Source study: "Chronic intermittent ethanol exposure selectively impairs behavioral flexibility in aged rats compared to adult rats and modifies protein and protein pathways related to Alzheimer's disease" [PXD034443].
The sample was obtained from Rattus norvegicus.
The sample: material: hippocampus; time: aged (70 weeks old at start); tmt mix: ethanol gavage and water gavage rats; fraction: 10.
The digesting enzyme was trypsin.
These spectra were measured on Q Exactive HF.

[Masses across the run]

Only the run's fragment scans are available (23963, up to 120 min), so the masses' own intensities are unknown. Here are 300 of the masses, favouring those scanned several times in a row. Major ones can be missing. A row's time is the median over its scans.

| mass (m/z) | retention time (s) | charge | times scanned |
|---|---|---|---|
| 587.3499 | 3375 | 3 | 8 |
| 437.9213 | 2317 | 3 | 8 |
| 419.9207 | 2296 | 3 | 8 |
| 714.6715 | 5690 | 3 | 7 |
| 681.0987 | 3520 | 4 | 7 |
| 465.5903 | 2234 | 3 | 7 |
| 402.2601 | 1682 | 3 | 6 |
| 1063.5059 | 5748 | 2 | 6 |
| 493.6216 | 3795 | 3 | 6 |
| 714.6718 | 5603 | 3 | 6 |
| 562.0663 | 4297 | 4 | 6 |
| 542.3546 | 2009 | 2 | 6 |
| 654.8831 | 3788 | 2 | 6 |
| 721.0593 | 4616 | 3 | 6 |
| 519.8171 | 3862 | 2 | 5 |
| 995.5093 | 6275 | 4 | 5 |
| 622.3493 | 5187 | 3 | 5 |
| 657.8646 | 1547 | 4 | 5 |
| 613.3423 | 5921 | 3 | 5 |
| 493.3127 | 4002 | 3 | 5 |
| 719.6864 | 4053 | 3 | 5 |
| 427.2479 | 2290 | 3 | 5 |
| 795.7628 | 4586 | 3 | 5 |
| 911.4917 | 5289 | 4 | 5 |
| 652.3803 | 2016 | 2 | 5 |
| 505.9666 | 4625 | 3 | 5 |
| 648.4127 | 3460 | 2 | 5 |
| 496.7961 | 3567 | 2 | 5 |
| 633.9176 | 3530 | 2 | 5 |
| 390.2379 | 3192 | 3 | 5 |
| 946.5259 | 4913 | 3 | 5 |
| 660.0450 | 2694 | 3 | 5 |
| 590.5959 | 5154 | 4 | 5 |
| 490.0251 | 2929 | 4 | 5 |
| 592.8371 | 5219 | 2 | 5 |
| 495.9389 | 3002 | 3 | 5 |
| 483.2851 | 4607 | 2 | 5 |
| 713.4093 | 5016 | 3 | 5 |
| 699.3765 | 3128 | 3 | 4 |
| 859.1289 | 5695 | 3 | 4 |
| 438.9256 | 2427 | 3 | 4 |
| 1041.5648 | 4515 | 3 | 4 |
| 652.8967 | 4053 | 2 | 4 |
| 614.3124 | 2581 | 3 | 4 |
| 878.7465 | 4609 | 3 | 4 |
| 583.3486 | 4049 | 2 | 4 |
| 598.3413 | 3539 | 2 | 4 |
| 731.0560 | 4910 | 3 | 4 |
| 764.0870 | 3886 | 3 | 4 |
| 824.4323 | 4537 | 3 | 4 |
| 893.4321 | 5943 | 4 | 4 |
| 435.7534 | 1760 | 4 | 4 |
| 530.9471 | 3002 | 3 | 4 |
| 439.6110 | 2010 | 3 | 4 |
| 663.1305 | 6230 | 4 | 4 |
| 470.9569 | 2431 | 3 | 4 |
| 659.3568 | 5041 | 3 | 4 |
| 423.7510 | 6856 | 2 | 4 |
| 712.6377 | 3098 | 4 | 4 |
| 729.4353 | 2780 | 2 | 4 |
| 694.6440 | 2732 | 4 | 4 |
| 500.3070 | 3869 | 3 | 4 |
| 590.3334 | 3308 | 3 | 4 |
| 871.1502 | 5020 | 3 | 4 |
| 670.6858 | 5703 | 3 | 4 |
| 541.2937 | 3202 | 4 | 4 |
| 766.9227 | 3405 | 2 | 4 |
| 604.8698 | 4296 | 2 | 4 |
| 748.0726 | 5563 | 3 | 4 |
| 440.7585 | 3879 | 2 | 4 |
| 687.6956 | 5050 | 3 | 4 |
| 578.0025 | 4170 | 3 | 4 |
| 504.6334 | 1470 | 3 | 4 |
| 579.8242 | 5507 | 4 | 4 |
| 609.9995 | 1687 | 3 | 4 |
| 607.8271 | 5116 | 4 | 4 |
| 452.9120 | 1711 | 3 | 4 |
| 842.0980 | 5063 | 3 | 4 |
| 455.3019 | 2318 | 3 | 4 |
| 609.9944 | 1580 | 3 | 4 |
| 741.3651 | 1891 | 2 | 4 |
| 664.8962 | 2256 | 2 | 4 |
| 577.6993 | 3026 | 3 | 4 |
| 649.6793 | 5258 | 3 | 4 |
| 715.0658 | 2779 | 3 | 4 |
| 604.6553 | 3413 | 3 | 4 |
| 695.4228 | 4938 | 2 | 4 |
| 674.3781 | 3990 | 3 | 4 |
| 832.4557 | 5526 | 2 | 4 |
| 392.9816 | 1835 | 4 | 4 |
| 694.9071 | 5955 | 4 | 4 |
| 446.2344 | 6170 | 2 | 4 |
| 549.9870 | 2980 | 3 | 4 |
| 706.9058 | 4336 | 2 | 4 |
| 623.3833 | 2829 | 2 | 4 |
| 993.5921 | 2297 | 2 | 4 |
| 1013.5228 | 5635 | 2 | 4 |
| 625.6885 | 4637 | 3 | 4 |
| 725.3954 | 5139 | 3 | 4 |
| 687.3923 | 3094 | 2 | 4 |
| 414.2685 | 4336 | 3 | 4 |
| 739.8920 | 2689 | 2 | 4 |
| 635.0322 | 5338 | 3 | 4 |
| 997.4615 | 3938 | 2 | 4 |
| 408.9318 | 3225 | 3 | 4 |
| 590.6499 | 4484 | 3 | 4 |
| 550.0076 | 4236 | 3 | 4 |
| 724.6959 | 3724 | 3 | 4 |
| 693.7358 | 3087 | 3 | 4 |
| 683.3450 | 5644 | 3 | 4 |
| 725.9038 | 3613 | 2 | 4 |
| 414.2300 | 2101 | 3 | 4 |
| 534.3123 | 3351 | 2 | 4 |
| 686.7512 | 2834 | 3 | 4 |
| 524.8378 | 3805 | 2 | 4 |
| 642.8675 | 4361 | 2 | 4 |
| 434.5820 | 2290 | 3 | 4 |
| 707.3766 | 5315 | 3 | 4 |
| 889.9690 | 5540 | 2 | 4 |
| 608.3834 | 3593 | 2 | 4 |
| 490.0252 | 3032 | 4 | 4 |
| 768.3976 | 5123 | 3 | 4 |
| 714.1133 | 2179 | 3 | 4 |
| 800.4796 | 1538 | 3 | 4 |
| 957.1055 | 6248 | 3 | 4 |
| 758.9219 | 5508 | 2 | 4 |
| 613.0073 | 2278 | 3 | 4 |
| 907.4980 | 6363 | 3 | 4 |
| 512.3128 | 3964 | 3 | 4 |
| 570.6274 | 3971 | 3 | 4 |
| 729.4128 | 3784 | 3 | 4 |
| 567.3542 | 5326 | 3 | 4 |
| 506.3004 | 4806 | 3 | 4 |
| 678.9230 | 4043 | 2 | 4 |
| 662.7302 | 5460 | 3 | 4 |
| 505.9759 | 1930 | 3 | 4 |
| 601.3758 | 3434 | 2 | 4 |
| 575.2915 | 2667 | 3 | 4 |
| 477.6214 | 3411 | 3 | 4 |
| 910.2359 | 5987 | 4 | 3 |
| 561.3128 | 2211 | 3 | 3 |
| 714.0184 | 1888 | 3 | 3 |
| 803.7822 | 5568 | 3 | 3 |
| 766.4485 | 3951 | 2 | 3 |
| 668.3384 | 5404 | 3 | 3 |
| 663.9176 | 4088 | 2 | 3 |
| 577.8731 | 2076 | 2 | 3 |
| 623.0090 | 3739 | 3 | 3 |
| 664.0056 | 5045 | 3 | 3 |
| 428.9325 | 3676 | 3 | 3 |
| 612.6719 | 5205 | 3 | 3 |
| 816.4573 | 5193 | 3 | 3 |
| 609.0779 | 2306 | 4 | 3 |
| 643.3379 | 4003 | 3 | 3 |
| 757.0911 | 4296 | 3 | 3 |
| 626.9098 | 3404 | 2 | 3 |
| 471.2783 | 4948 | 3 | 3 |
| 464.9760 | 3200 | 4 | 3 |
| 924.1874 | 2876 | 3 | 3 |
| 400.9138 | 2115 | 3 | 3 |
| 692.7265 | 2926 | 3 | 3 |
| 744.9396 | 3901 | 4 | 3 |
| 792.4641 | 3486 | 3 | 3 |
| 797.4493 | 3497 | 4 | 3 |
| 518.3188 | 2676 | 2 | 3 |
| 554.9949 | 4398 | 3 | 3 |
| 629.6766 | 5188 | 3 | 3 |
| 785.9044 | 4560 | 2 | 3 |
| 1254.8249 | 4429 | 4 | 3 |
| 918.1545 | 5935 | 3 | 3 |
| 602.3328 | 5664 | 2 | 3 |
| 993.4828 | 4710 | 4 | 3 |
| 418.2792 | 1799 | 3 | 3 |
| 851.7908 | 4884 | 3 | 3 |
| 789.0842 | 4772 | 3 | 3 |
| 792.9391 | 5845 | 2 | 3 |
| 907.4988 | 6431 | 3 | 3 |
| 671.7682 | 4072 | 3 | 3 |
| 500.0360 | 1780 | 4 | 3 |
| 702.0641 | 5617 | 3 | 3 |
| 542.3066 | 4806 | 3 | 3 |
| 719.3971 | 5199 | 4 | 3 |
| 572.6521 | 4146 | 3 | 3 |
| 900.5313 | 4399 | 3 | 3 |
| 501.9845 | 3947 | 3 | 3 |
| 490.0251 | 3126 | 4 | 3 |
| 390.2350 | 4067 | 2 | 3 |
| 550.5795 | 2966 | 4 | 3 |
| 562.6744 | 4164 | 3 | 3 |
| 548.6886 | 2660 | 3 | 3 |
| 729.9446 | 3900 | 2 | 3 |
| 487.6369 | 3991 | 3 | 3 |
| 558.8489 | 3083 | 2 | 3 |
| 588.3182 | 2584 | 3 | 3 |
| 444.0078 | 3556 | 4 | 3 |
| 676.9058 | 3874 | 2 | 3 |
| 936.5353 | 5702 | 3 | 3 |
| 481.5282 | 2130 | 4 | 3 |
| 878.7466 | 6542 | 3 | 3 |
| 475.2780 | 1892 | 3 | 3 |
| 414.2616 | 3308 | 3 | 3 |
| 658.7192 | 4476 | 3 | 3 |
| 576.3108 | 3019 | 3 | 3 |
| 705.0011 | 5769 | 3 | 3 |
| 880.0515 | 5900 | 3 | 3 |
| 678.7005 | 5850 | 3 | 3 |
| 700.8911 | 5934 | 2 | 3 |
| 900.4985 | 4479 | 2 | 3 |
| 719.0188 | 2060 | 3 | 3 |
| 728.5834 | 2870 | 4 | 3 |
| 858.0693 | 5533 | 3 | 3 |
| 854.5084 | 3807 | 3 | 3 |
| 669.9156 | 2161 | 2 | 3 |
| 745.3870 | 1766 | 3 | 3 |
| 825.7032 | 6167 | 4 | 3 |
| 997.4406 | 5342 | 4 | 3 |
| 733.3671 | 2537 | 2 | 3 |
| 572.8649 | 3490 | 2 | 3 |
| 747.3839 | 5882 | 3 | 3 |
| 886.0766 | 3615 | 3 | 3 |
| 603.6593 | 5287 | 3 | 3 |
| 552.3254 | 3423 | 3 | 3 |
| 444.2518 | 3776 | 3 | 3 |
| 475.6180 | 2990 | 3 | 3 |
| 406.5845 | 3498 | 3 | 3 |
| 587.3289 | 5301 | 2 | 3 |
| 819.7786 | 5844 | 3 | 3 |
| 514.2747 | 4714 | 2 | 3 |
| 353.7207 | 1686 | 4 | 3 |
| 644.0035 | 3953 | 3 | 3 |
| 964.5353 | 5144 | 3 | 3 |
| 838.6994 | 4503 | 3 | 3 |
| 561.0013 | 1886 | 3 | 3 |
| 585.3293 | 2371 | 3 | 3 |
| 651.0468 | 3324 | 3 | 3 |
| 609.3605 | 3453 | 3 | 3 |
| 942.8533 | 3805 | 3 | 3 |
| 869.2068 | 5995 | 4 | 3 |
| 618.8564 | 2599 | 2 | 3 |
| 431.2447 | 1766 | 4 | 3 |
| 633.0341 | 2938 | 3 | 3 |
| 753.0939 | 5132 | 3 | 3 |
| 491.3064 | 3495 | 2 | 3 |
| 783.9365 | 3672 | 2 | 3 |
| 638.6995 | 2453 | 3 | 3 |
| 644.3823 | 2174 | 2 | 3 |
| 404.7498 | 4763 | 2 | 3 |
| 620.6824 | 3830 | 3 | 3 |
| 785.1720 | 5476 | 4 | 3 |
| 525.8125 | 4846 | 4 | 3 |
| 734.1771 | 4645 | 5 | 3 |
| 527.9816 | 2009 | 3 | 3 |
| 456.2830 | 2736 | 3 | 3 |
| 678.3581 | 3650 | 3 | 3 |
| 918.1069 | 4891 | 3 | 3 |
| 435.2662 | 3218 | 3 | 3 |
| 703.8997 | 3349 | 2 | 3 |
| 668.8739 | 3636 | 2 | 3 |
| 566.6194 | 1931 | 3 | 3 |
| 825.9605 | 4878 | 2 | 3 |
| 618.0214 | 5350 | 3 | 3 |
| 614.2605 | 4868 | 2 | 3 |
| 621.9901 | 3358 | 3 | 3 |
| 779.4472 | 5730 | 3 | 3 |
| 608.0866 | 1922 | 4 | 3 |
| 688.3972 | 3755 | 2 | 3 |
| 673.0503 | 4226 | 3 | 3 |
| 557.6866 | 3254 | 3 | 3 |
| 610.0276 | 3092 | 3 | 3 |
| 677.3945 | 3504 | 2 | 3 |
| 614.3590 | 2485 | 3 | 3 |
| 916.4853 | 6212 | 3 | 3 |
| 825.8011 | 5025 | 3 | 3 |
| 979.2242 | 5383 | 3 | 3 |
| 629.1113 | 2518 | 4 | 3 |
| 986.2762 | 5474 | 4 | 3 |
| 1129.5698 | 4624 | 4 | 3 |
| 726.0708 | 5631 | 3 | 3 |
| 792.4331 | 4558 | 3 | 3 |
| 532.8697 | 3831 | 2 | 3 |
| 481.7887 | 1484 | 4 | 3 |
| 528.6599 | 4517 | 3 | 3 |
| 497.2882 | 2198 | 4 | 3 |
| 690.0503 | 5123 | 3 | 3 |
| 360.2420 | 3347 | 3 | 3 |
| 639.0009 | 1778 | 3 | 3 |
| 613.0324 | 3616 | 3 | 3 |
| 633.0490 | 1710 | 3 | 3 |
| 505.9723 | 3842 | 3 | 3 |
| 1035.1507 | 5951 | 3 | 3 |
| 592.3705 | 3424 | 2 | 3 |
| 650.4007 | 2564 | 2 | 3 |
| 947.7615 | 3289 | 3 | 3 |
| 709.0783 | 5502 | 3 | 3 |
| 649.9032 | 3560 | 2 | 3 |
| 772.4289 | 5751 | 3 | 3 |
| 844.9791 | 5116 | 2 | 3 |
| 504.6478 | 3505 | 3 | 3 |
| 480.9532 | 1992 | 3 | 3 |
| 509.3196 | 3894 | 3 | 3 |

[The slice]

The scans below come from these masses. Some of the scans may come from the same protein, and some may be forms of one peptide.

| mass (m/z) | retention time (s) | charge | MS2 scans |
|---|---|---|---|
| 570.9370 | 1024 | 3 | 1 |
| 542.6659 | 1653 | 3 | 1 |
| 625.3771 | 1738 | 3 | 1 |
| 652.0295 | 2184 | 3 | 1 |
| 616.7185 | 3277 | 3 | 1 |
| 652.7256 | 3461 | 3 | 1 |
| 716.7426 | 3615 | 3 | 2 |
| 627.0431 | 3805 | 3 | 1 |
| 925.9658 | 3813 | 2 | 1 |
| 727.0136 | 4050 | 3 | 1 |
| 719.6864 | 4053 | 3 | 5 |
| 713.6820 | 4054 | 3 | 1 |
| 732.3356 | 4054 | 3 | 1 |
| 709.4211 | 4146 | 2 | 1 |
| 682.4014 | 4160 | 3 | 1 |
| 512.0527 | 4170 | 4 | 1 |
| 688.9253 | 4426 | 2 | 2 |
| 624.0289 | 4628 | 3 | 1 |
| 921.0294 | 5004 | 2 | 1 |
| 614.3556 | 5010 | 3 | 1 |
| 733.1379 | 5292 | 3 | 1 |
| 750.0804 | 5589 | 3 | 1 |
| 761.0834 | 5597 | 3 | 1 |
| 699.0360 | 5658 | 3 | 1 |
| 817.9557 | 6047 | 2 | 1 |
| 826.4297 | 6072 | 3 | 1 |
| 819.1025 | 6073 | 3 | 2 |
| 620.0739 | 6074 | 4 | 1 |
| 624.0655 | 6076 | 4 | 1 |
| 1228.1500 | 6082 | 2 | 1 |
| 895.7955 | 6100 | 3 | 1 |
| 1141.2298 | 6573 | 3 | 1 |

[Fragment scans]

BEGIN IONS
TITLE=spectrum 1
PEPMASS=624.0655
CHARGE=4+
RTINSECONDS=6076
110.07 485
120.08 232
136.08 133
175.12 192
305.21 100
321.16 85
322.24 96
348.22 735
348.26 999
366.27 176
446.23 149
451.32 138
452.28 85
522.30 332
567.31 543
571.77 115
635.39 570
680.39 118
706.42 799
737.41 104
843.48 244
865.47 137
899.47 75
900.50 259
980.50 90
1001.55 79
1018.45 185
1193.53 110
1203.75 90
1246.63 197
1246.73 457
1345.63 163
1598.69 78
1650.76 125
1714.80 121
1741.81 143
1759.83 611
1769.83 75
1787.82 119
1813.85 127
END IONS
Peptide matches:
- (tmtpro)-FDLGQDVIDFTGHALALYR with a calcium ion in place of two protons (+37.947 Da); the site is not settled (prob. 90%)
From: Rab GDP dissociation inhibitor alpha (Gdi1, P50398)
Assigned peaks: 706.42 y6; 1759.83 a13; 635.39 y5; 567.31 b2; 110.07 immonium H; 522.30 y4; 900.50 y8; 843.48 y7; 120.08 immonium F; 175.12 y1; 1345.63 b9; 865.47 b5; 136.08 immonium Y; 1813.85 y16; 1650.76 b12; 1787.82 b13; 680.39 b3; 737.41 b4; 305.21 tag ion; 980.50 b6; 321.16 y2-NH3; 452.28 b1; 1001.55 y9; 1769.83 b13-H2O

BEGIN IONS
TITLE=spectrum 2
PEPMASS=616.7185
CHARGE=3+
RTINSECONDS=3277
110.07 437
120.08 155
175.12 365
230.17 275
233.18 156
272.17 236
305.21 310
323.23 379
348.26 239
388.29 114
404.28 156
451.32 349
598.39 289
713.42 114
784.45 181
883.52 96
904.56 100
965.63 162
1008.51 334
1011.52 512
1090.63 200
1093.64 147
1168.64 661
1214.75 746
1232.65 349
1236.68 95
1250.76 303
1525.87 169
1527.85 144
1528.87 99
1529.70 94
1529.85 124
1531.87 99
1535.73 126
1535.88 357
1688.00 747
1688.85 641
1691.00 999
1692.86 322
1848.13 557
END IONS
Peptide matches:
- (tmtpro)-VK(tmtpro)EVADFK(tmtpro) (prob. 99%)
From: Filamin-C (Flnc, D3ZHA0)
Assigned peaks: 451.32 y1; 305.21 tag ion; 1250.76 b6; 598.39 y2; 784.45 y4; 965.63 b3; 404.28 b1; 120.08 immonium F; 713.42 y3; 883.52 y5

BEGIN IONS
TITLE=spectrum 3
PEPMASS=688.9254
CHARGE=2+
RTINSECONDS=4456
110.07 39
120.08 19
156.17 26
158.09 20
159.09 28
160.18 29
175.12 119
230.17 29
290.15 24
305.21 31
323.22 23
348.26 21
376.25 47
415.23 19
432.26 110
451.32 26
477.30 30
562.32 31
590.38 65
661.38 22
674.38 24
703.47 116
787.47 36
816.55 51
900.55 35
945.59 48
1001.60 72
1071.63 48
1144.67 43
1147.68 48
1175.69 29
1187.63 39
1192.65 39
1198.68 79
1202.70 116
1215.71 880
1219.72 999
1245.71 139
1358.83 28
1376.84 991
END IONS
Peptide matches:
- (tmtpro)-ATLLLESGIR (prob. 99%)
From: Ribosome quality control complex subunit NEMF (Nemf, A0A8I6A9M7)
Assigned peaks: 1376.84 precursor; 175.12 y1; 703.47 b4; 432.26 y4; 1001.60 y9; 590.38 b3; 816.55 b5; 945.59 b6; 1071.63 b8-H2O; 376.25 b1; 787.47 y7; 900.55 y8; 305.21 tag ion; 477.30 b2; 674.38 y6; 348.26 a1; 158.09 y1-NH3; 415.23 y4-NH3

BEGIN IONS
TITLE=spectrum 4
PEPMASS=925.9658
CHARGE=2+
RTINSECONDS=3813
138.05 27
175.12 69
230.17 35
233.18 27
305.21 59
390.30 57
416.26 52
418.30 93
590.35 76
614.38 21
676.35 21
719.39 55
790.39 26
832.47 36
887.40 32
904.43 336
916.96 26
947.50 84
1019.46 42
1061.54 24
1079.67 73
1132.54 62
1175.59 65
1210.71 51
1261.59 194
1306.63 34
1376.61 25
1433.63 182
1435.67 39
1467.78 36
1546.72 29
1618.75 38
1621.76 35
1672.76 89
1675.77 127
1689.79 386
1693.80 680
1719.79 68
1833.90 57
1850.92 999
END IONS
Peptide matches:
- (tmtpro)-IGDELDNNMELQR (prob. 99%)
From: Apoptosis regulator BAX (rCG_54570, A6JB36)
Assigned peaks: 1850.92 precursor; 904.43 y7; 1261.59 y10; 1433.63 y12; 418.30 b1; 947.50 b6; 590.35 b3; 175.12 y1; 1175.59 b8; 1132.54 y9; 305.21 tag ion; 390.30 a1; 719.39 b4; 416.26 y3; 1019.46 y8; 1435.67 b10; 832.47 b5; 1306.63 b9; 887.40 y7-NH3; 790.39 y6; 916.96 precursor-H2O++; 1376.61 y11; 1061.54 b7; 676.35 y5

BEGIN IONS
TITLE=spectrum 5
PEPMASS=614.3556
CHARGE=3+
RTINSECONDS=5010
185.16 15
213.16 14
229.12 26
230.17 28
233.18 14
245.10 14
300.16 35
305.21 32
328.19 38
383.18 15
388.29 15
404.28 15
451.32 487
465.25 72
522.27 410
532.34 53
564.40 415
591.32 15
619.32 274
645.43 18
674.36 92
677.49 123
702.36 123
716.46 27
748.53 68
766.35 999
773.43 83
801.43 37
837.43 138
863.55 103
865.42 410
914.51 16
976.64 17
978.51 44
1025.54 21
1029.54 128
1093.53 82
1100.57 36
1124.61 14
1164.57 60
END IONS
Peptide matches:
- (tmtpro)-C(cam)GPM(ox)VLDALIK(tmtpro) (prob. 99%)
From: Succinate dehydrogenase [ubiquinone] iron-sulfur subunit, mitochondrial (Sdhb, P21913)
Assigned peaks: 766.35 b4; 451.32 y1; 564.40 y2; 865.42 b5; 522.27 b2; 619.32 b3; 837.43 a5; 1029.54 b7-CH4SO; 702.36 b4-CH4SO; 677.49 y3; 863.55 y5; 1093.53 b7; 465.25 b1; 748.53 y4; 1164.57 b8; 978.51 b6; 328.19 internal VLD; 801.43 b5-CH4SO; 1100.57 b8-CH4SO; 300.16 internal LDA; 305.21 tag ion; 229.12 internal LD; 976.64 y6; 914.51 b6-CH4SO; 591.32 a3; 185.16 internal VL-CO; 245.10 internal PM(ox); 213.16 internal VL

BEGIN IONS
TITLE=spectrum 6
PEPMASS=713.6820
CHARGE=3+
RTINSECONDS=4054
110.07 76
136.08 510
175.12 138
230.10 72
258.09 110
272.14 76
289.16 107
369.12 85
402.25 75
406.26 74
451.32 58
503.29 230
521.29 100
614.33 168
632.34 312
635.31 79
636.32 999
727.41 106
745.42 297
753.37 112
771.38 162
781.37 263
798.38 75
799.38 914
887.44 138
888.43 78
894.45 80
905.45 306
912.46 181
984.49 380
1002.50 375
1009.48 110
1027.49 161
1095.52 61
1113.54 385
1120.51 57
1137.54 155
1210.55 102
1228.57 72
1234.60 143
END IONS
Peptide matches:
- (tmtpro)-TDDYLD(-h2o)QPC(cam)LETINR (prob. 65%)
From: Rab GDP dissociation inhibitor alpha (Gdi1, P50398), if the peptide is right
Assigned peaks: 636.32 b3; 799.38 b4; 136.08 immonium Y; 1113.54 y9-NH3; 984.49 y8-H2O; 1002.50 y8; 632.34 y5; 905.45 y7; 745.42 y6; 781.37 b4-H2O; 503.29 y4; 912.46 b5; 614.33 y5-H2O; 771.38 a4; 1137.54 b7; 1234.60 b8; 175.12 y1; 887.44 y7-H2O; 1009.48 b6; 258.09 internal PC(cam); 289.16 y2; 727.41 y6-H2O; 1210.55 y10-NH3; 521.29 b2; 894.45 b5-H2O; 888.43 y7-NH3; 272.14 y2-NH3; 402.25 y3; 406.26 b1; 230.10 internal PC(cam)-CO; 1120.51 b7-NH3

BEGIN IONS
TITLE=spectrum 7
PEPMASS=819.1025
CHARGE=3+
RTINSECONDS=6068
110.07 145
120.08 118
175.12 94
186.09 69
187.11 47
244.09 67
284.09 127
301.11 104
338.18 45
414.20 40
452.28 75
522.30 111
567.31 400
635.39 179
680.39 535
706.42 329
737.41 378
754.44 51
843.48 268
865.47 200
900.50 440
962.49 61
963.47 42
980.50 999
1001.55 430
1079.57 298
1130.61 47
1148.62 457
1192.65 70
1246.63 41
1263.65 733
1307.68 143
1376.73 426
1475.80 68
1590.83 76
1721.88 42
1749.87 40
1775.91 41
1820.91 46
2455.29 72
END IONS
Against scan 1, this peptide measures about 37.95 Da lighter. Shared peaks include scan 1's b6, y1, y4, y5, y6, y7, y8 and y9. Moved by the same mass: that scan's b9 to 1307.68, b13 to 1749.87, y16 to 1775.91.
Peptide matches:
- (tmtpro)-FDLGQDVIDFTGHALALYR (prob. 99%)
From: Rab GDP dissociation inhibitor alpha (Gdi1, P50398)
Assigned peaks: 980.50 b6; 1263.65 y11; 680.39 b3; 1148.62 y10; 900.50 y8; 1001.55 y9; 1376.73 y12; 567.31 b2; 737.41 b4; 706.42 y6; 1079.57 b7; 843.48 y7; 865.47 b5; 635.39 y5; 110.07 immonium H; 1307.68 b9; 120.08 immonium F; 522.30 y4; 301.11 internal GQD; 175.12 y1; 1590.83 y14; 452.28 b1; 2455.29 precursor; 1192.65 b8; 186.09 internal GQ; 1475.80 y13; 244.09 internal QD; 962.49 b6-H2O; 1130.61 y10-H2O; 1820.91 b14; 338.18 y2; 1721.88 a13; 963.47 b6-NH3; 1246.63 y11-NH3; 1775.91 y16; 1749.87 b13; 414.20 internal DLGQ

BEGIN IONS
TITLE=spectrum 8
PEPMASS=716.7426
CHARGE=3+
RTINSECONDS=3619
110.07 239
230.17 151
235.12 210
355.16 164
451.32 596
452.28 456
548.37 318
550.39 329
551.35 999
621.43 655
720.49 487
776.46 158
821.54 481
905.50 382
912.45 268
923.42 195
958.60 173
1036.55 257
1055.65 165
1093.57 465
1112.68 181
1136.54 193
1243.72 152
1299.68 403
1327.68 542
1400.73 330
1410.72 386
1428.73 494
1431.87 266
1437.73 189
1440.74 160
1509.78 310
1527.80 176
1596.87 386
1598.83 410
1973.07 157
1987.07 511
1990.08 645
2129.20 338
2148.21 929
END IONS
Peptide matches:
- (tmtpro)-FVPQEMGPHTVAVK(tmtpro) (prob. 99%)
From: Filamin-C (Flnc, D3ZHA0)
Assigned peaks: 551.35 b2; 2148.21 precursor; 621.43 y3; 451.32 y1; 1327.68 b9; 1428.73 b10; 720.49 y4; 821.54 y5; 1093.57 b7; 452.28 b1; 1598.83 b12; 1299.68 a9; 1410.72 b10-H2O; 905.50 b5; 1400.73 a10; 550.39 y2; 1509.78 b11-H2O; 1036.55 b6; 110.07 immonium H; 235.12 internal PH; 1112.68 y8; 1527.80 b11; 958.60 y6; 1055.65 y7; 355.16 internal PQE; 776.46 b4; 1243.72 y9

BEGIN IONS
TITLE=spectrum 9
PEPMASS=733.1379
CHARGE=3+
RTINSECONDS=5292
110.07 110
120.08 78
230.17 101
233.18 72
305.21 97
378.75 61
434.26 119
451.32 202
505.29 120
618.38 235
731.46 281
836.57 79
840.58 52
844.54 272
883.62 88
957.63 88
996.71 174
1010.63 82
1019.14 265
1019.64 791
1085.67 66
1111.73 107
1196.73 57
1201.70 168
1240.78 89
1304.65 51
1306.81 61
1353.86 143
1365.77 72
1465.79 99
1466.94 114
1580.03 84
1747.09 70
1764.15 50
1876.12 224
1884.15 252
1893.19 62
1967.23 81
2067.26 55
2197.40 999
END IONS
Peptide matches:
- (tmtpro)-EALLLLEDIK(tmtpro)K(tmtpro) (prob. 99%)
From: Mitochondrial ribonuclease P catalytic subunit (Prorp, B5DF07)
Assigned peaks: 2197.40 precursor; 731.46 b4; 844.54 b5; 618.38 b3; 451.32 y1; 996.71 y3; 1201.70 b8; 1353.86 y6; 505.29 b2; 434.26 b1; 1466.94 y7; 1111.73 y4; 305.21 tag ion; 1240.78 y5; 883.62 y2; 957.63 b6; 1580.03 y8; 1747.09 b10; 1764.15 y10

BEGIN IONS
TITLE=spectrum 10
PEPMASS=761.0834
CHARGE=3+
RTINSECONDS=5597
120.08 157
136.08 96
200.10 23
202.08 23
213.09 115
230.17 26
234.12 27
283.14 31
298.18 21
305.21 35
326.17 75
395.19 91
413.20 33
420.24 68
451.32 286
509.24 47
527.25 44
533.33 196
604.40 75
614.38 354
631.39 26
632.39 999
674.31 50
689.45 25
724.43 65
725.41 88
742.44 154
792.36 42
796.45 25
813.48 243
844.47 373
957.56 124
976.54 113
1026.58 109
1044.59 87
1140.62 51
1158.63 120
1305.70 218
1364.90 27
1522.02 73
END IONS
Peptide matches:
- (tmtpro)-DLVPDLSNFYAQYK(tmtpro) (prob. 99%)
From: Succinate dehydrogenase [ubiquinone] iron-sulfur subunit, mitochondrial (Sdhb, P21913)
Assigned peaks: 632.39 b3; 844.47 b5; 614.38 y2; 451.32 y1; 813.48 y4; 1305.70 b9; 533.33 b2; 120.08 immonium F; 742.44 y3; 957.56 b6; 1158.63 b8; 213.09 internal PD; 976.54 y5; 1026.58 b7-H2O; 136.08 immonium Y; 725.41 y3-NH3; 1044.59 b7; 604.40 a3; 326.17 internal PDL; 420.24 b1; 724.43 y3-H2O; 1140.62 b8-H2O; 674.31 internal PDLSNF; 527.25 internal PDLSN; 305.21 tag ion; 413.20 internal PDLS; 796.45 y4-NH3; 202.08 internal SN; 200.10 internal AQ

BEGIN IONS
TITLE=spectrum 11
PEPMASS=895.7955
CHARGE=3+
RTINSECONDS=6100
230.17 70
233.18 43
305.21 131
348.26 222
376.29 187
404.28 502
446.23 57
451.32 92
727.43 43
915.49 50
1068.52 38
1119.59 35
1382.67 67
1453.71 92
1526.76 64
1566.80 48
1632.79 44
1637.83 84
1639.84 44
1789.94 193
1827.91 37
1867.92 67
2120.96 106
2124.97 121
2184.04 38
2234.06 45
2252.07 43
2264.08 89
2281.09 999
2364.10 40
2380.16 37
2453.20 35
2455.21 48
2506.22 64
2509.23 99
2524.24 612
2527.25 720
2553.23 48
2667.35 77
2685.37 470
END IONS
Peptide matches: not identified

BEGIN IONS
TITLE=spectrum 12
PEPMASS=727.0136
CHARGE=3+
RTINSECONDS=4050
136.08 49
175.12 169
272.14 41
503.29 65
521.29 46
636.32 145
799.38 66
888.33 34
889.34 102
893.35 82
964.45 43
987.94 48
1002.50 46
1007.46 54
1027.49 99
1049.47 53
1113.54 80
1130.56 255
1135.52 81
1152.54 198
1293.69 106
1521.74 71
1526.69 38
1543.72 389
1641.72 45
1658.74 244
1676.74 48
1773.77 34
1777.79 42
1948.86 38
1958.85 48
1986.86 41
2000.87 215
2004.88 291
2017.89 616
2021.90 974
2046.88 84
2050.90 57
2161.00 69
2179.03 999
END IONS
Peptide matches:
- (tmtpro)-TDDYLDQPC(cam)LETINR plus a sodium ion in place of a proton (+21.982 Da), site not determined (prob. 90%)
From: Rab GDP dissociation inhibitor alpha (Gdi1, P50398)
Assigned peaks: 2179.03 precursor; 1543.72 y12; 1130.56 y9; 1658.74 y13; 175.12 y1; 636.32 b3; 1113.54 y9-NH3; 799.38 b4; 503.29 y4; 1049.47 b6; 136.08 immonium Y; 1676.74 b11; 521.29 b2; 1002.50 y8; 1641.72 y13-NH3; 1777.79 b12; 272.14 y2-NH3; 1526.69 y12-NH3; 1773.77 y14

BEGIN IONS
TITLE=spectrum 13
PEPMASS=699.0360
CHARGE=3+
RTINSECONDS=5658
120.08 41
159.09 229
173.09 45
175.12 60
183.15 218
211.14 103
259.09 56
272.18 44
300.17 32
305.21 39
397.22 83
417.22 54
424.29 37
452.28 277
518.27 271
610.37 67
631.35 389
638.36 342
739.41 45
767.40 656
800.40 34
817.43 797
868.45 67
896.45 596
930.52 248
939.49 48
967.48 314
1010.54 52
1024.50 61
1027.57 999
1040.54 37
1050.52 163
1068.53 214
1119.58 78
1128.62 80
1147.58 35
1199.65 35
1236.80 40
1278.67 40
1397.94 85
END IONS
Peptide matches:
- (tmtpro)-FWEEATPLWITNQR (prob. 99%)
From: Ectonucleotide pyrophosphatase/phosphodiesterase family member 5 (Enpp5, P84039)
Assigned peaks: 1027.57 y8; 817.43 y6; 767.40 b3; 896.45 b4; 631.35 y5; 638.36 b2; 967.48 b5; 452.28 b1; 518.27 y4; 930.52 y7; 159.09 immonium W; 183.15 internal PL-CO; 1068.53 b6; 1050.52 b6-H2O; 211.14 internal PL; 397.22 internal PLW; 1128.62 y9; 610.37 a2; 868.45 a4; 175.12 y1; 259.09 internal EE; 417.22 y3; 1010.54 y8-NH3; 939.49 a5; 739.41 a3; 173.09 internal AT; 272.18 internal LW-CO; 120.08 immonium F; 1278.67 b8; 305.21 tag ion; 424.29 a1; 1040.54 a6; 1147.58 b7-H2O; 1199.65 y10; 800.40 y6-NH3; 300.17 internal LW

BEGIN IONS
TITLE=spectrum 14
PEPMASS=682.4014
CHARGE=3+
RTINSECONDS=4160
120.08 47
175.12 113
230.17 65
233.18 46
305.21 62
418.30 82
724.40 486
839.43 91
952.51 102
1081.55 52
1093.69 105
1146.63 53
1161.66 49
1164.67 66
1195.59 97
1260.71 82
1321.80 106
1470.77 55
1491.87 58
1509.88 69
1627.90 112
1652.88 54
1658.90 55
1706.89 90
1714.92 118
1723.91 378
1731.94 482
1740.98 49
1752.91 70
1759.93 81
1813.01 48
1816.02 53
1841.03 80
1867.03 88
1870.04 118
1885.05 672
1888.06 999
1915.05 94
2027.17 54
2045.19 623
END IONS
Peptide matches:
- (tmtpro)-IK(tmtpro)NEIDSTLTFR (prob. 99%)
From: Succinate dehydrogenase [ubiquinone] iron-sulfur subunit, mitochondrial (Sdhb, P21913)
Assigned peaks: 2045.19 precursor; 724.40 y6; 175.12 y1; 1627.90 y11; 1321.80 b6; 1093.69 b4; 952.51 y8; 1195.59 y10; 839.43 y7; 418.30 b1; 1509.88 b8; 305.21 tag ion; 1491.87 b8-H2O; 1081.55 y9; 120.08 immonium F

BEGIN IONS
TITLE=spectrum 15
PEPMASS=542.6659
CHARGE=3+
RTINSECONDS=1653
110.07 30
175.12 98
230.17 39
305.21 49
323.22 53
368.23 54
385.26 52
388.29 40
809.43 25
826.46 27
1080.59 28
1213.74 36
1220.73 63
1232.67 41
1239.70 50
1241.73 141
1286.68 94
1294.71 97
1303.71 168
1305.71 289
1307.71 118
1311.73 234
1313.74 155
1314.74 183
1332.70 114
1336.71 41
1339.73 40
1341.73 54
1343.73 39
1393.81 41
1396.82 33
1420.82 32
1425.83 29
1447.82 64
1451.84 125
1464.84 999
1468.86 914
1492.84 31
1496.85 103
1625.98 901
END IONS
Peptide matches:
- (tmtpro)-TSTSQK(tmtpro)PLR (prob. 90%)
From: Microtubule-associated protein 6 (Map6, Q63560)
Assigned peaks: 1625.98 precursor; 1241.73 b6; 175.12 y1; 1220.73 y8; 368.23 y3-NH3; 385.26 y3; 305.21 tag ion; 1213.74 a6; 809.43 b5

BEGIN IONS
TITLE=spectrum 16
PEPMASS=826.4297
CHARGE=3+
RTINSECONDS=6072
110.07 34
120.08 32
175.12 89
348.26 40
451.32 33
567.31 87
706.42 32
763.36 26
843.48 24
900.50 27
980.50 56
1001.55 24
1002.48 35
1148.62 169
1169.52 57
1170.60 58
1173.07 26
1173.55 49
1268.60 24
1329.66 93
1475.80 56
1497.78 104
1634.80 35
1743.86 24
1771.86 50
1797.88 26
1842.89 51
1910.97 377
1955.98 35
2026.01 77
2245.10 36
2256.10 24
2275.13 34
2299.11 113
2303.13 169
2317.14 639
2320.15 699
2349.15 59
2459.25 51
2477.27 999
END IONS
Against scan 7, this peptide measures about 21.98 Da heavier. Recurring here: that scan's b2, b6, y1, y6, y7, y8, y9 and y10. Shifted by that mass: scan 7's b9 to 1329.66, b13 to 1771.86, b14 to 1842.89, y13 to 1497.78, y16 to 1797.88.
Peptide matches:
- (tmtpro)-FDLGQDVIDFTGHALALYR, carrying a sodium ion in place of a proton (+21.982 Da) at an undetermined site (prob. 90%)
From: Rab GDP dissociation inhibitor alpha (Gdi1, P50398)
Assigned peaks: 2477.27 precursor; 1910.97 y17; 1148.62 y10; 1497.78 y13; 1329.66 b9; 175.12 y1; 567.31 b2; 2026.01 y18; 980.50 b6; 1842.89 b14; 1771.86 b13; 1955.98 b15; 1634.80 b12; 110.07 immonium H; 120.08 immonium F; 706.42 y6; 900.50 y8; 1797.88 y16; 843.48 y7; 1001.55 y9; 1268.60 y11-NH3; 1743.86 a13

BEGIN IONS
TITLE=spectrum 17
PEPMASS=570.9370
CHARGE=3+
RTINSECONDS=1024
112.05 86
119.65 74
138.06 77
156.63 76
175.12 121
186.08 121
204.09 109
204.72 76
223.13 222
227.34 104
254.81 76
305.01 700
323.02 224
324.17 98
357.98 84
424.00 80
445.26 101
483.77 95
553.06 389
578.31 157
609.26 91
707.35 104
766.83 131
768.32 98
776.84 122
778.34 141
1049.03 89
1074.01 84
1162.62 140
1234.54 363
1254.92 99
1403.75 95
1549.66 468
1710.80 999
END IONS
Peptide matches:
- (tmtpro)-GDTEQNDSDNRR (prob. 99%)
From: G3BP stress granule assembly factor 2 (G3bp2, A0ABK0L449)
Assigned peaks: 1710.80 precursor; 1234.54 y10; 223.13 y3++; 578.31 b3; 175.12 y1; 707.35 b4; 445.26 y3; 324.17 y5++; 609.26 y10-NH3++

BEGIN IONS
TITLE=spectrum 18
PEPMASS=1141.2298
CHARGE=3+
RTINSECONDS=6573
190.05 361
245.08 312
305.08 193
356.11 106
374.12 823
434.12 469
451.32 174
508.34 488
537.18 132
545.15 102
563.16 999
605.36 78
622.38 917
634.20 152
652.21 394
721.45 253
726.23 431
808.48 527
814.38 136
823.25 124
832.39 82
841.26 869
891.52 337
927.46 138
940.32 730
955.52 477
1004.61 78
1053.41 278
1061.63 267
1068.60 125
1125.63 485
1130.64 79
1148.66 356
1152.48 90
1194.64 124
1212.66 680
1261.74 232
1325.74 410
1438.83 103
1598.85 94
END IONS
Peptide matches:
- (ac)-M(ox)DEEYDVIVLGTGLTEC(cam)ILSGIM(ox)SVNGK(tmtpro) (prob. 99%)
From: Rab GDP dissociation inhibitor alpha (Gdi1, P50398)
Assigned peaks: 563.16 b4; 622.38 y3; 841.26 b6; 374.12 internal DEE; 940.32 b7; 1212.66 y9; 808.48 y5; 508.34 y2; 1125.63 y8; 955.52 y6; 434.12 b3; 726.23 b5; 1325.74 y10; 190.05 b1; 1148.66 y9-CH4SO; 891.52 y6-CH4SO; 245.08 internal DE; 1053.41 b8; 1061.63 y8-CH4SO; 721.45 y4; 1261.74 y10-CH4SO; 305.08 b2; 451.32 y1; 537.18 internal DEEY; 1068.60 y7; 823.25 b6-H2O; 1194.64 y9-H2O; 356.11 internal DEE-H2O; 1438.83 y11; 545.15 b4-H2O; 1598.85 y12; 1152.48 b9; 1004.61 y7-CH4SO; 605.36 y3-NH3

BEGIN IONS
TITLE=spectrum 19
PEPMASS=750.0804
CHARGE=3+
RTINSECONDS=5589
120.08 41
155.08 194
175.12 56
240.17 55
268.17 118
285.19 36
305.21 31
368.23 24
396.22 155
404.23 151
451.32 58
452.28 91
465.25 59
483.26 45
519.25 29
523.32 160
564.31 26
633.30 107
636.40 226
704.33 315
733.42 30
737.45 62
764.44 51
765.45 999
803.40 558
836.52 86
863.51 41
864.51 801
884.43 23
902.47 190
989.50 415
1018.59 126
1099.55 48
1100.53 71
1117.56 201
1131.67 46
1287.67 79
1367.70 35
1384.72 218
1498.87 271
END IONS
Peptide matches:
- (tmtpro)-FALEVPGLQSVVANDASAR (prob. 99%)
From: tRNA (guanine(26)-N(2))-dimethyltransferase (Trmt1, A0A140UHW6)
Assigned peaks: 765.45 b4; 864.51 b5; 803.40 y8; 989.50 y10; 704.33 y7; 636.40 b3; 1384.72 y14; 1117.56 y11; 155.08 internal PG; 902.47 y9; 523.32 b2; 396.22 internal PGLQ; 404.23 y4; 1018.59 b7; 268.17 internal PGL; 633.30 y6; 452.28 b1; 836.52 a5; 1287.67 y13; 1100.53 y11-NH3; 737.45 a4; 175.12 y1; 1099.55 y11-H2O; 1131.67 b8; 483.26 internal PGLQS; 120.08 immonium F; 1367.70 y14-NH3; 305.21 tag ion; 519.25 y5

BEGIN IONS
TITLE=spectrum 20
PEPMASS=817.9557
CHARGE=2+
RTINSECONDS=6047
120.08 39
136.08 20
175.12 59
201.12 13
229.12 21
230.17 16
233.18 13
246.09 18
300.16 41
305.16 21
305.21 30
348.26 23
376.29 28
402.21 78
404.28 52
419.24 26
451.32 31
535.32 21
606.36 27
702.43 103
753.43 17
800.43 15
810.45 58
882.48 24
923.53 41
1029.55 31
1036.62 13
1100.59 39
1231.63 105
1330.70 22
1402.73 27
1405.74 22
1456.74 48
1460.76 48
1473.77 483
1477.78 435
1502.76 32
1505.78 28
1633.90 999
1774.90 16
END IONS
Peptide matches:
- (tmtpro)-VMAFGILNYFR (prob. 99%)
From: Voltage-dependent P/Q-type calcium channel subunit alpha-1A (Cacna1a, P54282)
Assigned peaks: 1231.63 y10; 175.12 y1; 810.45 b5; 404.28 b1; 923.53 b6; 1100.59 y9; 120.08 immonium F; 1029.55 y8; 305.21 tag ion; 376.29 a1; 606.36 b3; 882.48 y7; 535.32 b2; 305.16 y2-NH3; 136.08 immonium Y; 753.43 b4; 1036.62 b7

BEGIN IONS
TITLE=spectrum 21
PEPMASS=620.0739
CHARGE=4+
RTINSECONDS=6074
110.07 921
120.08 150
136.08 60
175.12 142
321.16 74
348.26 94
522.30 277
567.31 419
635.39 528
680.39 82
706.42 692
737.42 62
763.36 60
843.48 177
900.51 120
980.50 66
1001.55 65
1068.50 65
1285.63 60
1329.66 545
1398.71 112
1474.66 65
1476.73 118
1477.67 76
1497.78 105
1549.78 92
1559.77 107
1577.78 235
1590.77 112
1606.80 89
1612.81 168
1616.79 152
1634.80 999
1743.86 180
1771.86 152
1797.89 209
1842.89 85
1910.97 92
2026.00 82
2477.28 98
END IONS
Same neutral mass as scan 16, at another charge and at about the same time. Shared peaks include scan 16's y6, y7, y8, y9, y13, y16, y17 and y18.
Peptide matches:
- (tmtpro)-FDLGQDVIDFTGHALALYR with a sodium ion in place of a proton (+21.982 Da) (unlocalised) (prob. 90%)
From: Rab GDP dissociation inhibitor alpha (Gdi1, P50398)
Assigned peaks: 1634.80 b12; 110.07 immonium H; 706.42 y6; 1329.66 b9; 635.39 y5; 567.31 b2; 522.30 y4; 1577.78 b11; 1797.89 y16; 1743.86 a13; 843.48 y7; 1612.81 y14; 1616.79 b12-H2O; 1771.86 b13; 120.08 immonium F; 175.12 y1; 900.51 y8; 1476.73 b10; 1398.71 y12; 1559.77 b11-H2O; 1497.78 y13; 2477.28 precursor; 1910.97 y17; 1549.78 a11; 1606.80 a12; 1842.89 b14; 2026.00 y18; 680.39 b3; 321.16 y2-NH3; 980.50 b6; 1001.55 y9; 737.42 b4; 1285.63 y11; 136.08 immonium Y

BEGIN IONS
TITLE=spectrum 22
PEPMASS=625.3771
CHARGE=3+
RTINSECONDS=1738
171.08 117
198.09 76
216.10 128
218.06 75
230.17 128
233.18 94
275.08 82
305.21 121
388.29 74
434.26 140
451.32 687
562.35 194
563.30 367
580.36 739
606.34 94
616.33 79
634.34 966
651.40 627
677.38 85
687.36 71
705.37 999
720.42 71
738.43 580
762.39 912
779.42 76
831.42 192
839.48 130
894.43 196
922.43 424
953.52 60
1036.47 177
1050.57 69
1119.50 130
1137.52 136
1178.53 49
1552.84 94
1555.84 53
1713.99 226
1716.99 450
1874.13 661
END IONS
Peptide matches:
- (tmtpro)-SK(tmtpro)PTTADNK(tmtpro) (prob. 75%)
- (tmtpro)-DTQAK(tmtpro)AAEK(tmtpro) (prob. 5%)
From: Microtubule-associated protein 6 (Map6, Q63560), if the peptide is right
Assigned peaks for the leading candidate: 451.32 y1; 562.35 b5++; 305.21 tag ion; 1050.57 y7; 953.52 y6

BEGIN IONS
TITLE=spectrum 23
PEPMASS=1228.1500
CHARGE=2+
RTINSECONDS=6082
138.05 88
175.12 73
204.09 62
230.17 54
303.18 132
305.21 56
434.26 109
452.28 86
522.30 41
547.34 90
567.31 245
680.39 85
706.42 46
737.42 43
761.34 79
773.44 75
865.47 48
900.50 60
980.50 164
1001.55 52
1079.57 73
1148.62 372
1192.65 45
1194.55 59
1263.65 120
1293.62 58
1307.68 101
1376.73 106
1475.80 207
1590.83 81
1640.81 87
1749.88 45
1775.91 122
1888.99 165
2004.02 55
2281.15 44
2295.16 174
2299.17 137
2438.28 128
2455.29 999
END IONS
Same neutral mass as scan 7, at another charge and at about the same time. The peaks in common include scan 7's y8, y9, y10, y11, y12, y13, y14 and y16.
Peptide matches:
- (tmtpro)-FDLGQDVIDFTGHALALYR (prob. 99%)
From: Rab GDP dissociation inhibitor alpha (Gdi1, P50398)
Assigned peaks: 2455.29 precursor; 1148.62 y10; 567.31 b2; 1475.80 y13; 1888.99 y17; 980.50 b6; 1775.91 y16; 1263.65 y11; 1376.73 y12; 1307.68 b9; 452.28 b1; 680.39 b3; 1590.83 y14; 175.12 y1; 1079.57 b7; 900.50 y8; 305.21 tag ion; 2004.02 y18; 1001.55 y9; 865.47 b5; 706.42 y6; 1192.65 b8; 1749.88 b13; 737.42 b4; 522.30 y4

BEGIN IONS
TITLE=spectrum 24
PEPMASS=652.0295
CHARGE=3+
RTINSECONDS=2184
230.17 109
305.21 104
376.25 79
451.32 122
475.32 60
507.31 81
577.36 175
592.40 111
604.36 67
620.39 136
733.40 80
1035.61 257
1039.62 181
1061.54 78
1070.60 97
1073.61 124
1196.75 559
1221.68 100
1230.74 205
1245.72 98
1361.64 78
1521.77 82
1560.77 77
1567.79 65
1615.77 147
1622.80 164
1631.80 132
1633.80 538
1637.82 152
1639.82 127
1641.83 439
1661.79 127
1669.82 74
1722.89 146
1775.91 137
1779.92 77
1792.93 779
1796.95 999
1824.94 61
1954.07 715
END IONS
Peptide matches:
- (tmtpro)-AVEEERENLEK(tmtpro) (prob. 90%)
From: Coiled-coil domain-containing protein 91 (Ccdc91, Q6AY97)
Assigned peaks: 1954.07 precursor; 451.32 y1; 305.21 tag ion; 1221.68 y7; 733.40 b4; 376.25 b1; 604.36 b3; 475.32 b2

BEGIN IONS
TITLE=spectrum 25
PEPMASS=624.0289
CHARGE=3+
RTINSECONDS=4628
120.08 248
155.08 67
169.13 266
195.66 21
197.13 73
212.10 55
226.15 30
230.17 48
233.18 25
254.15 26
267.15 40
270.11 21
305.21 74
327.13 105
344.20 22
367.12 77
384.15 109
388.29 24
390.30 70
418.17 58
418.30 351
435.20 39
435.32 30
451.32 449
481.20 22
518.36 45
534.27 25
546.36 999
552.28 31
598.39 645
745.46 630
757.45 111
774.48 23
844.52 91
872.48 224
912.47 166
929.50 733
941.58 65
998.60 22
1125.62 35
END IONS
Peptide matches:
- (tmtpro)-IQPNDGPVFFK(tmtpro) (prob. 99%)
From: CB1 cannabinoid receptor-interacting protein 1 (Cnrip1, Q5M7A7)
Assigned peaks: 546.36 b2; 929.50 b6; 598.39 y2; 745.46 y3; 451.32 y1; 418.30 b1; 169.13 internal PV-CO; 120.08 immonium F; 872.48 b5; 912.47 b6-NH3; 757.45 b4; 384.15 internal PNDG; 327.13 internal PND; 844.52 y4; 305.21 tag ion; 197.13 internal PV; 390.30 a1; 155.08 internal GP; 941.58 y5; 212.10 internal PN; 518.36 a2; 1125.62 b8; 254.15 internal GPV; 998.60 y6; 344.20 internal PVF; 481.20 internal PNDGP; 270.11 internal DGP

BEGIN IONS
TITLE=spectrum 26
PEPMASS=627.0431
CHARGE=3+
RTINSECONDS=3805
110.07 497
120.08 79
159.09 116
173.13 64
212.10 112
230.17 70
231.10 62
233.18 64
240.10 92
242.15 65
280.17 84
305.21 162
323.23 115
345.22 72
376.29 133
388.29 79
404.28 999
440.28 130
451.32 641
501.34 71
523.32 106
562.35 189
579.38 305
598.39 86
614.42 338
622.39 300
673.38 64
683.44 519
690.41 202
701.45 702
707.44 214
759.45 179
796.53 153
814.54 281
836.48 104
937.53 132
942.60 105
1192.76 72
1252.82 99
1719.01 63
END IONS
Peptide matches:
- (tmtpro)-VPLSLQTEQQK(tmtpro) (prob. 99%)
From: Ectonucleotide pyrophosphatase/phosphodiesterase family member 5 (Enpp5, P84039)
Assigned peaks: 404.28 b1; 701.45 b4; 451.32 y1; 683.44 b4-H2O; 614.42 b3; 579.38 y2; 814.54 b5; 707.44 y3; 690.41 y3-NH3; 562.35 y2-NH3; 305.21 tag ion; 796.53 b5-H2O; 376.29 a1; 937.53 y5; 942.60 b6; 836.48 y4; 501.34 b2; 242.15 internal LQ; 231.10 internal TE

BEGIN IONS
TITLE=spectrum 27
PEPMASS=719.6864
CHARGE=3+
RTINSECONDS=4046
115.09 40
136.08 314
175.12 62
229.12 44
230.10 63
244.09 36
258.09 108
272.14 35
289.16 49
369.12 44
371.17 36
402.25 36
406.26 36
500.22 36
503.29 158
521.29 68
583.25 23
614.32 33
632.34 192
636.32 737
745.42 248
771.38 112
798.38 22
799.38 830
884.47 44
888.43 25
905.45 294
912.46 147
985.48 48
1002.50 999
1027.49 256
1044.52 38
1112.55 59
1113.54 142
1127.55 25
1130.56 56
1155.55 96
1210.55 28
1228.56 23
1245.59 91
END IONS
Relative to scan 12, this peptide measures about 21.98 Da lighter. The peaks in common include that scan's b2, b3, b4, y1, y4, y8 and y9. Moved by the same mass: scan 12's b6 to 1027.49.
Peptide matches:
- (tmtpro)-TDDYLDQPC(cam)LETINR (prob. 99%)
From: Rab GDP dissociation inhibitor alpha (Gdi1, P50398)
Assigned peaks: 1002.50 y8; 799.38 b4; 636.32 b3; 136.08 immonium Y; 905.45 y7; 1027.49 b6; 745.42 y6; 632.34 y5; 503.29 y4; 912.46 b5; 1113.54 y9-NH3; 771.38 a4; 258.09 internal PC(cam); 1155.55 b7; 1245.59 y10; 521.29 b2; 230.10 internal PC(cam)-CO; 175.12 y1; 1112.55 y9-H2O; 1130.56 y9; 289.16 y2; 985.48 y8-NH3; 229.12 internal LD; 884.47 a5; 406.26 b1; 402.25 y3; 371.17 internal PC(cam)L; 244.09 internal DQ; 500.22 internal PC(cam)LE; 272.14 y2-NH3; 614.32 y5-H2O; 888.43 y7-NH3; 1127.55 a7; 1228.56 y10-NH3

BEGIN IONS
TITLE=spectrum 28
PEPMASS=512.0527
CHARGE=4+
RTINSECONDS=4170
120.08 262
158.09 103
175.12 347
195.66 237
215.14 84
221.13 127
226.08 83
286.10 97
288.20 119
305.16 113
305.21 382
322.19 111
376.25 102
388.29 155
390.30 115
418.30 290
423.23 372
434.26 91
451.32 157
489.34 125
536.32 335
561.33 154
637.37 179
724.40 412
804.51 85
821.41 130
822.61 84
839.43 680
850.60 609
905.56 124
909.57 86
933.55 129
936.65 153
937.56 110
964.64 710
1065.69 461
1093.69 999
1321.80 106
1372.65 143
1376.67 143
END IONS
Same neutral mass as scan 14, in a different charge state and at about the same time. Recurring here: that scan's b1, b4, b6, y1, y6 and y7.
Peptide matches:
- (tmtpro)-IK(tmtpro)NEIDSTLTFR (prob. 99%)
From: Succinate dehydrogenase [ubiquinone] iron-sulfur subunit, mitochondrial (Sdhb, P21913)
Assigned peaks: 1093.69 b4; 964.64 b3; 839.43 y7; 850.60 b2; 1065.69 a4; 724.40 y6; 305.21 tag ion; 423.23 y3; 175.12 y1; 536.32 y4; 418.30 b1; 120.08 immonium F; 637.37 y5; 936.65 a3; 821.41 y7-H2O; 390.30 a1; 305.16 y2-NH3; 322.19 y2; 1321.80 b6; 158.09 y1-NH3; 822.61 a2; 215.14 internal TL

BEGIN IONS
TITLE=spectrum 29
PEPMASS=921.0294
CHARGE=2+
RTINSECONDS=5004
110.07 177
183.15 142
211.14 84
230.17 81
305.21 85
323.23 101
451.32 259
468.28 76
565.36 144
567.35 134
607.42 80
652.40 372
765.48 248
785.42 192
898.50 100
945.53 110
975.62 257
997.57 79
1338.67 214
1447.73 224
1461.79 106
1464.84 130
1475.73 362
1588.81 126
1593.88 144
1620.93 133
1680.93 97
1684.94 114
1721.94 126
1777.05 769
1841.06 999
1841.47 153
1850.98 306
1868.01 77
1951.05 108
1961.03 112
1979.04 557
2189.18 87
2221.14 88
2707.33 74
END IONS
Peptide matches:
- (tmtpro)-C(cam)GPM(ox)VLDALIK(tmtpro) (prob. 60%)
- (tmtpro)-ELVDDSITNVK(tmtpro) (prob. 5%)
From: Succinate dehydrogenase [ubiquinone] iron-sulfur subunit, mitochondrial (Sdhb, P21913), if the peptide is right
Assigned peaks for the leading candidate: 1841.06 precursor; 451.32 y1; 305.21 tag ion

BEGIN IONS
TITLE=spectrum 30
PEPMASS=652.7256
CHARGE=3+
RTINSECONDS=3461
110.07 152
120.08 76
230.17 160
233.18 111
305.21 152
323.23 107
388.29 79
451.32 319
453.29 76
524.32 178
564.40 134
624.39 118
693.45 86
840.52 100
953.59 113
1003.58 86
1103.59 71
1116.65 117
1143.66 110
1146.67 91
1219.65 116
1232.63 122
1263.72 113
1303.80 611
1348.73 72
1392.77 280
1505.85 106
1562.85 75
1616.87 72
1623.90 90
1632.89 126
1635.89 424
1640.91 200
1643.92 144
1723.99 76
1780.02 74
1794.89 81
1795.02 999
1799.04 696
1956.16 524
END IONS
Peptide matches:
- (tmtpro)-K(tmtpro)SEYFELK(tmtpro) (prob. 99%)
From: SLIT and NTRK-like family, member 4 (Slitrk4, A0A8I6AET5)
Assigned peaks: 1956.16 precursor; 451.32 y1; 1392.77 b6; 305.21 tag ion; 564.40 y2; 1116.65 b4; 1219.65 y7; 953.59 b3; 1263.72 b5; 1505.85 b7; 840.52 y4; 1003.58 y5; 693.45 y3; 120.08 immonium F

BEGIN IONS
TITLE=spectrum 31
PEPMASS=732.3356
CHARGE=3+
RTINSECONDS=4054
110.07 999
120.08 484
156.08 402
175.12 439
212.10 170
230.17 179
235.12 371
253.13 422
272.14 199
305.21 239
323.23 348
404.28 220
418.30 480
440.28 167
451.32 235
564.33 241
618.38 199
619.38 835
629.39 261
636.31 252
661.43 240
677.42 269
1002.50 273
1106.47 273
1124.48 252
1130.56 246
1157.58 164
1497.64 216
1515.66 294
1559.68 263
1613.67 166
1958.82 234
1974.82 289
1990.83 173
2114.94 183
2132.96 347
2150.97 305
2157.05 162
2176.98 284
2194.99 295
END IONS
Peptide matches:
- (tmtpro)-TDDYLDQPC(cam)LETINR + a calcium ion in place of two protons (+37.947 Da) (site open) (prob. 40%)
From: Rab GDP dissociation inhibitor alpha (Gdi1, P50398), if the peptide is right
Assigned peaks: 175.12 y1; 2194.99 precursor; 1002.50 y8; 1559.68 y12; 636.31 b3; 1130.56 y9; 305.21 tag ion; 272.14 y2-NH3

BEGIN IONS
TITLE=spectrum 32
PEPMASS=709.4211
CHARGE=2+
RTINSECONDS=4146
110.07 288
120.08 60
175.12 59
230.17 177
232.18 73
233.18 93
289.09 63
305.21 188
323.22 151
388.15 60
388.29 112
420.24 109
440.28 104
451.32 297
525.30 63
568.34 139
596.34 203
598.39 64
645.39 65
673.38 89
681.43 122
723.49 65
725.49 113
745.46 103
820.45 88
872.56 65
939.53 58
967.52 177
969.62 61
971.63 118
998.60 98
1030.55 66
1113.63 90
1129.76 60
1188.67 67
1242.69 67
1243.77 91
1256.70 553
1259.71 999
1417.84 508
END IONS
Compared with scan 25, this peptide measures about 452.24 Da lighter. Recurring here: scan 25's y1, y2, y3 and y6. Moved by the same mass: that scan's b5 to 420.24 (b1 here), b8 to 673.38 (b4 here).
Peptide matches:
- (tmtpro)-DGPVFFK(tmtpro) (prob. 95%)
From: CB1 cannabinoid receptor-interacting protein 1 (Cnrip1, Q5M7A7)
Assigned peaks: 1417.84 precursor; 451.32 y1; 305.21 tag ion; 967.52 b6; 420.24 b1; 745.46 y3; 998.60 y6; 673.38 b4; 820.45 b5; 645.39 a4; 598.39 y2; 120.08 immonium F; 939.53 a6

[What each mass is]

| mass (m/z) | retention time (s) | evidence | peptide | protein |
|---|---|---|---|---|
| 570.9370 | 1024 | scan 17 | (tmtpro)-GDTEQNDSDNRR | G3bp2 |
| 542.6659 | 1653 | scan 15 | (tmtpro)-TSTSQK(tmtpro)PLR | Map6 |
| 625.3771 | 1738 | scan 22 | (tmtpro)-SK(tmtpro)PTTADNK(tmtpro) (uncertain) | Map6, if the peptide is right |
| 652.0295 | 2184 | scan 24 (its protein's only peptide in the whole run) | (tmtpro)-AVEEERENLEK(tmtpro) | Ccdc91 (rests on one peptide) |
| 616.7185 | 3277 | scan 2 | (tmtpro)-VK(tmtpro)EVADFK(tmtpro) | Flnc |
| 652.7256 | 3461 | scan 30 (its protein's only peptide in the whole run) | (tmtpro)-K(tmtpro)SEYFELK(tmtpro) | Slitrk4 (rests on one peptide) |
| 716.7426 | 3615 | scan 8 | (tmtpro)-FVPQEMGPHTVAVK(tmtpro) | Flnc |
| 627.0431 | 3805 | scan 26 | (tmtpro)-VPLSLQTEQQK(tmtpro) | Enpp5 |
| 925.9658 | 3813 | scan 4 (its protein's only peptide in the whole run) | (tmtpro)-IGDELDNNMELQR | Apoptosis regulator BAX (A6JB36) (rests on one peptide) |
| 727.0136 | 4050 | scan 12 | (tmtpro)-TDDYLDQPC(cam)LETINR + a sodium ion in place of a proton (+21.982 Da) (site open) | Gdi1 |
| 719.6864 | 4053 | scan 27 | (tmtpro)-TDDYLDQPC(cam)LETINR | Gdi1 |
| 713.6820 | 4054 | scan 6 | (tmtpro)-TDDYLD(-h2o)QPC(cam)LETINR (uncertain) | Gdi1, if the peptide is right |
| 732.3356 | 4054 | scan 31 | (tmtpro)-TDDYLDQPC(cam)LETINR with a calcium ion in place of two protons (+37.947 Da) (unlocalised) (only a guess) | Gdi1, if the peptide is right |
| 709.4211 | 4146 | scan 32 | (tmtpro)-DGPVFFK(tmtpro) | Cnrip1 |
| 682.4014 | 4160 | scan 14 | (tmtpro)-IK(tmtpro)NEIDSTLTFR | Sdhb |
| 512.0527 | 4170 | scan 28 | (tmtpro)-IK(tmtpro)NEIDSTLTFR | Sdhb |
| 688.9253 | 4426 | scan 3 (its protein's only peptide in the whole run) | (tmtpro)-ATLLLESGIR | Nemf (rests on one peptide) |
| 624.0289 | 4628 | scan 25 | (tmtpro)-IQPNDGPVFFK(tmtpro) | Cnrip1 |
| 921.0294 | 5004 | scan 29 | (tmtpro)-C(cam)GPM(ox)VLDALIK(tmtpro) (uncertain) | Sdhb, if the peptide is right |
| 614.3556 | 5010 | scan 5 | (tmtpro)-C(cam)GPM(ox)VLDALIK(tmtpro) | Sdhb |
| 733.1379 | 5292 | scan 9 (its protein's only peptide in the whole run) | (tmtpro)-EALLLLEDIK(tmtpro)K(tmtpro) | Prorp (rests on one peptide) |
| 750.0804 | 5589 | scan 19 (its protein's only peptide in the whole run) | (tmtpro)-FALEVPGLQSVVANDASAR | Trmt1 (rests on one peptide) |
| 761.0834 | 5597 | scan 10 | (tmtpro)-DLVPDLSNFYAQYK(tmtpro) | Sdhb |
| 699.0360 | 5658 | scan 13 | (tmtpro)-FWEEATPLWITNQR | Enpp5 |
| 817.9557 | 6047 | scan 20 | (tmtpro)-VMAFGILNYFR | Cacna1a |
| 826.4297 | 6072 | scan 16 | (tmtpro)-FDLGQDVIDFTGHALALYR with a sodium ion in place of a proton (+21.982 Da); the site is not settled | Gdi1 |
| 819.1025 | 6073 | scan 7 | (tmtpro)-FDLGQDVIDFTGHALALYR | Gdi1 |
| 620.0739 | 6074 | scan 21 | (tmtpro)-FDLGQDVIDFTGHALALYR plus a sodium ion in place of a proton (+21.982 Da), site not determined | Gdi1 |
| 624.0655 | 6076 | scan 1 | (tmtpro)-FDLGQDVIDFTGHALALYR and a calcium ion in place of two protons (+37.947 Da), position not fixed by the fragments | Gdi1 |
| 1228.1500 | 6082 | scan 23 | (tmtpro)-FDLGQDVIDFTGHALALYR | Gdi1 |
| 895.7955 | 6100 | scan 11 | no label | - |
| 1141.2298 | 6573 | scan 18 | (ac)-M(ox)DEEYDVIVLGTGLTEC(cam)ILSGIM(ox)SVNGK(tmtpro) | Gdi1 |

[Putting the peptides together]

- Scans 1, 7, 12, 16, 18, 21, 23 and 27: 3 peptides of Rab GDP dissociation inhibitor alpha (Gdi1, P50398). These scans cover residues 1-28 and 175-208 of its 447 residues. Scans 6 and 31 may belong here too.
- Scans 2 and 8: 2 peptides of Filamin-C (Flnc, D3ZHA0). These scans cover residues 492-499 and 2279-2292 of its 2726 residues.
- Scans 5, 10, 14 and 28: 3 peptides of Succinate dehydrogenase [ubiquinone] iron-sulfur subunit, mitochondrial (Sdhb, P21913). These scans cover residues 70-92 and 140-153 of its 282 residues. Scan 29 may belong here too.
- Scans 13 and 26: 2 peptides of Ectonucleotide pyrophosphatase/phosphodiesterase family member 5 (Enpp5, P84039). These scans cover residues 19-29 and 116-129 of its 477 residues.
- Scans 25 and 32: 2 peptides of CB1 cannabinoid receptor-interacting protein 1 (Cnrip1, Q5M7A7). These scans cover residues 16-26 of its 164 residues.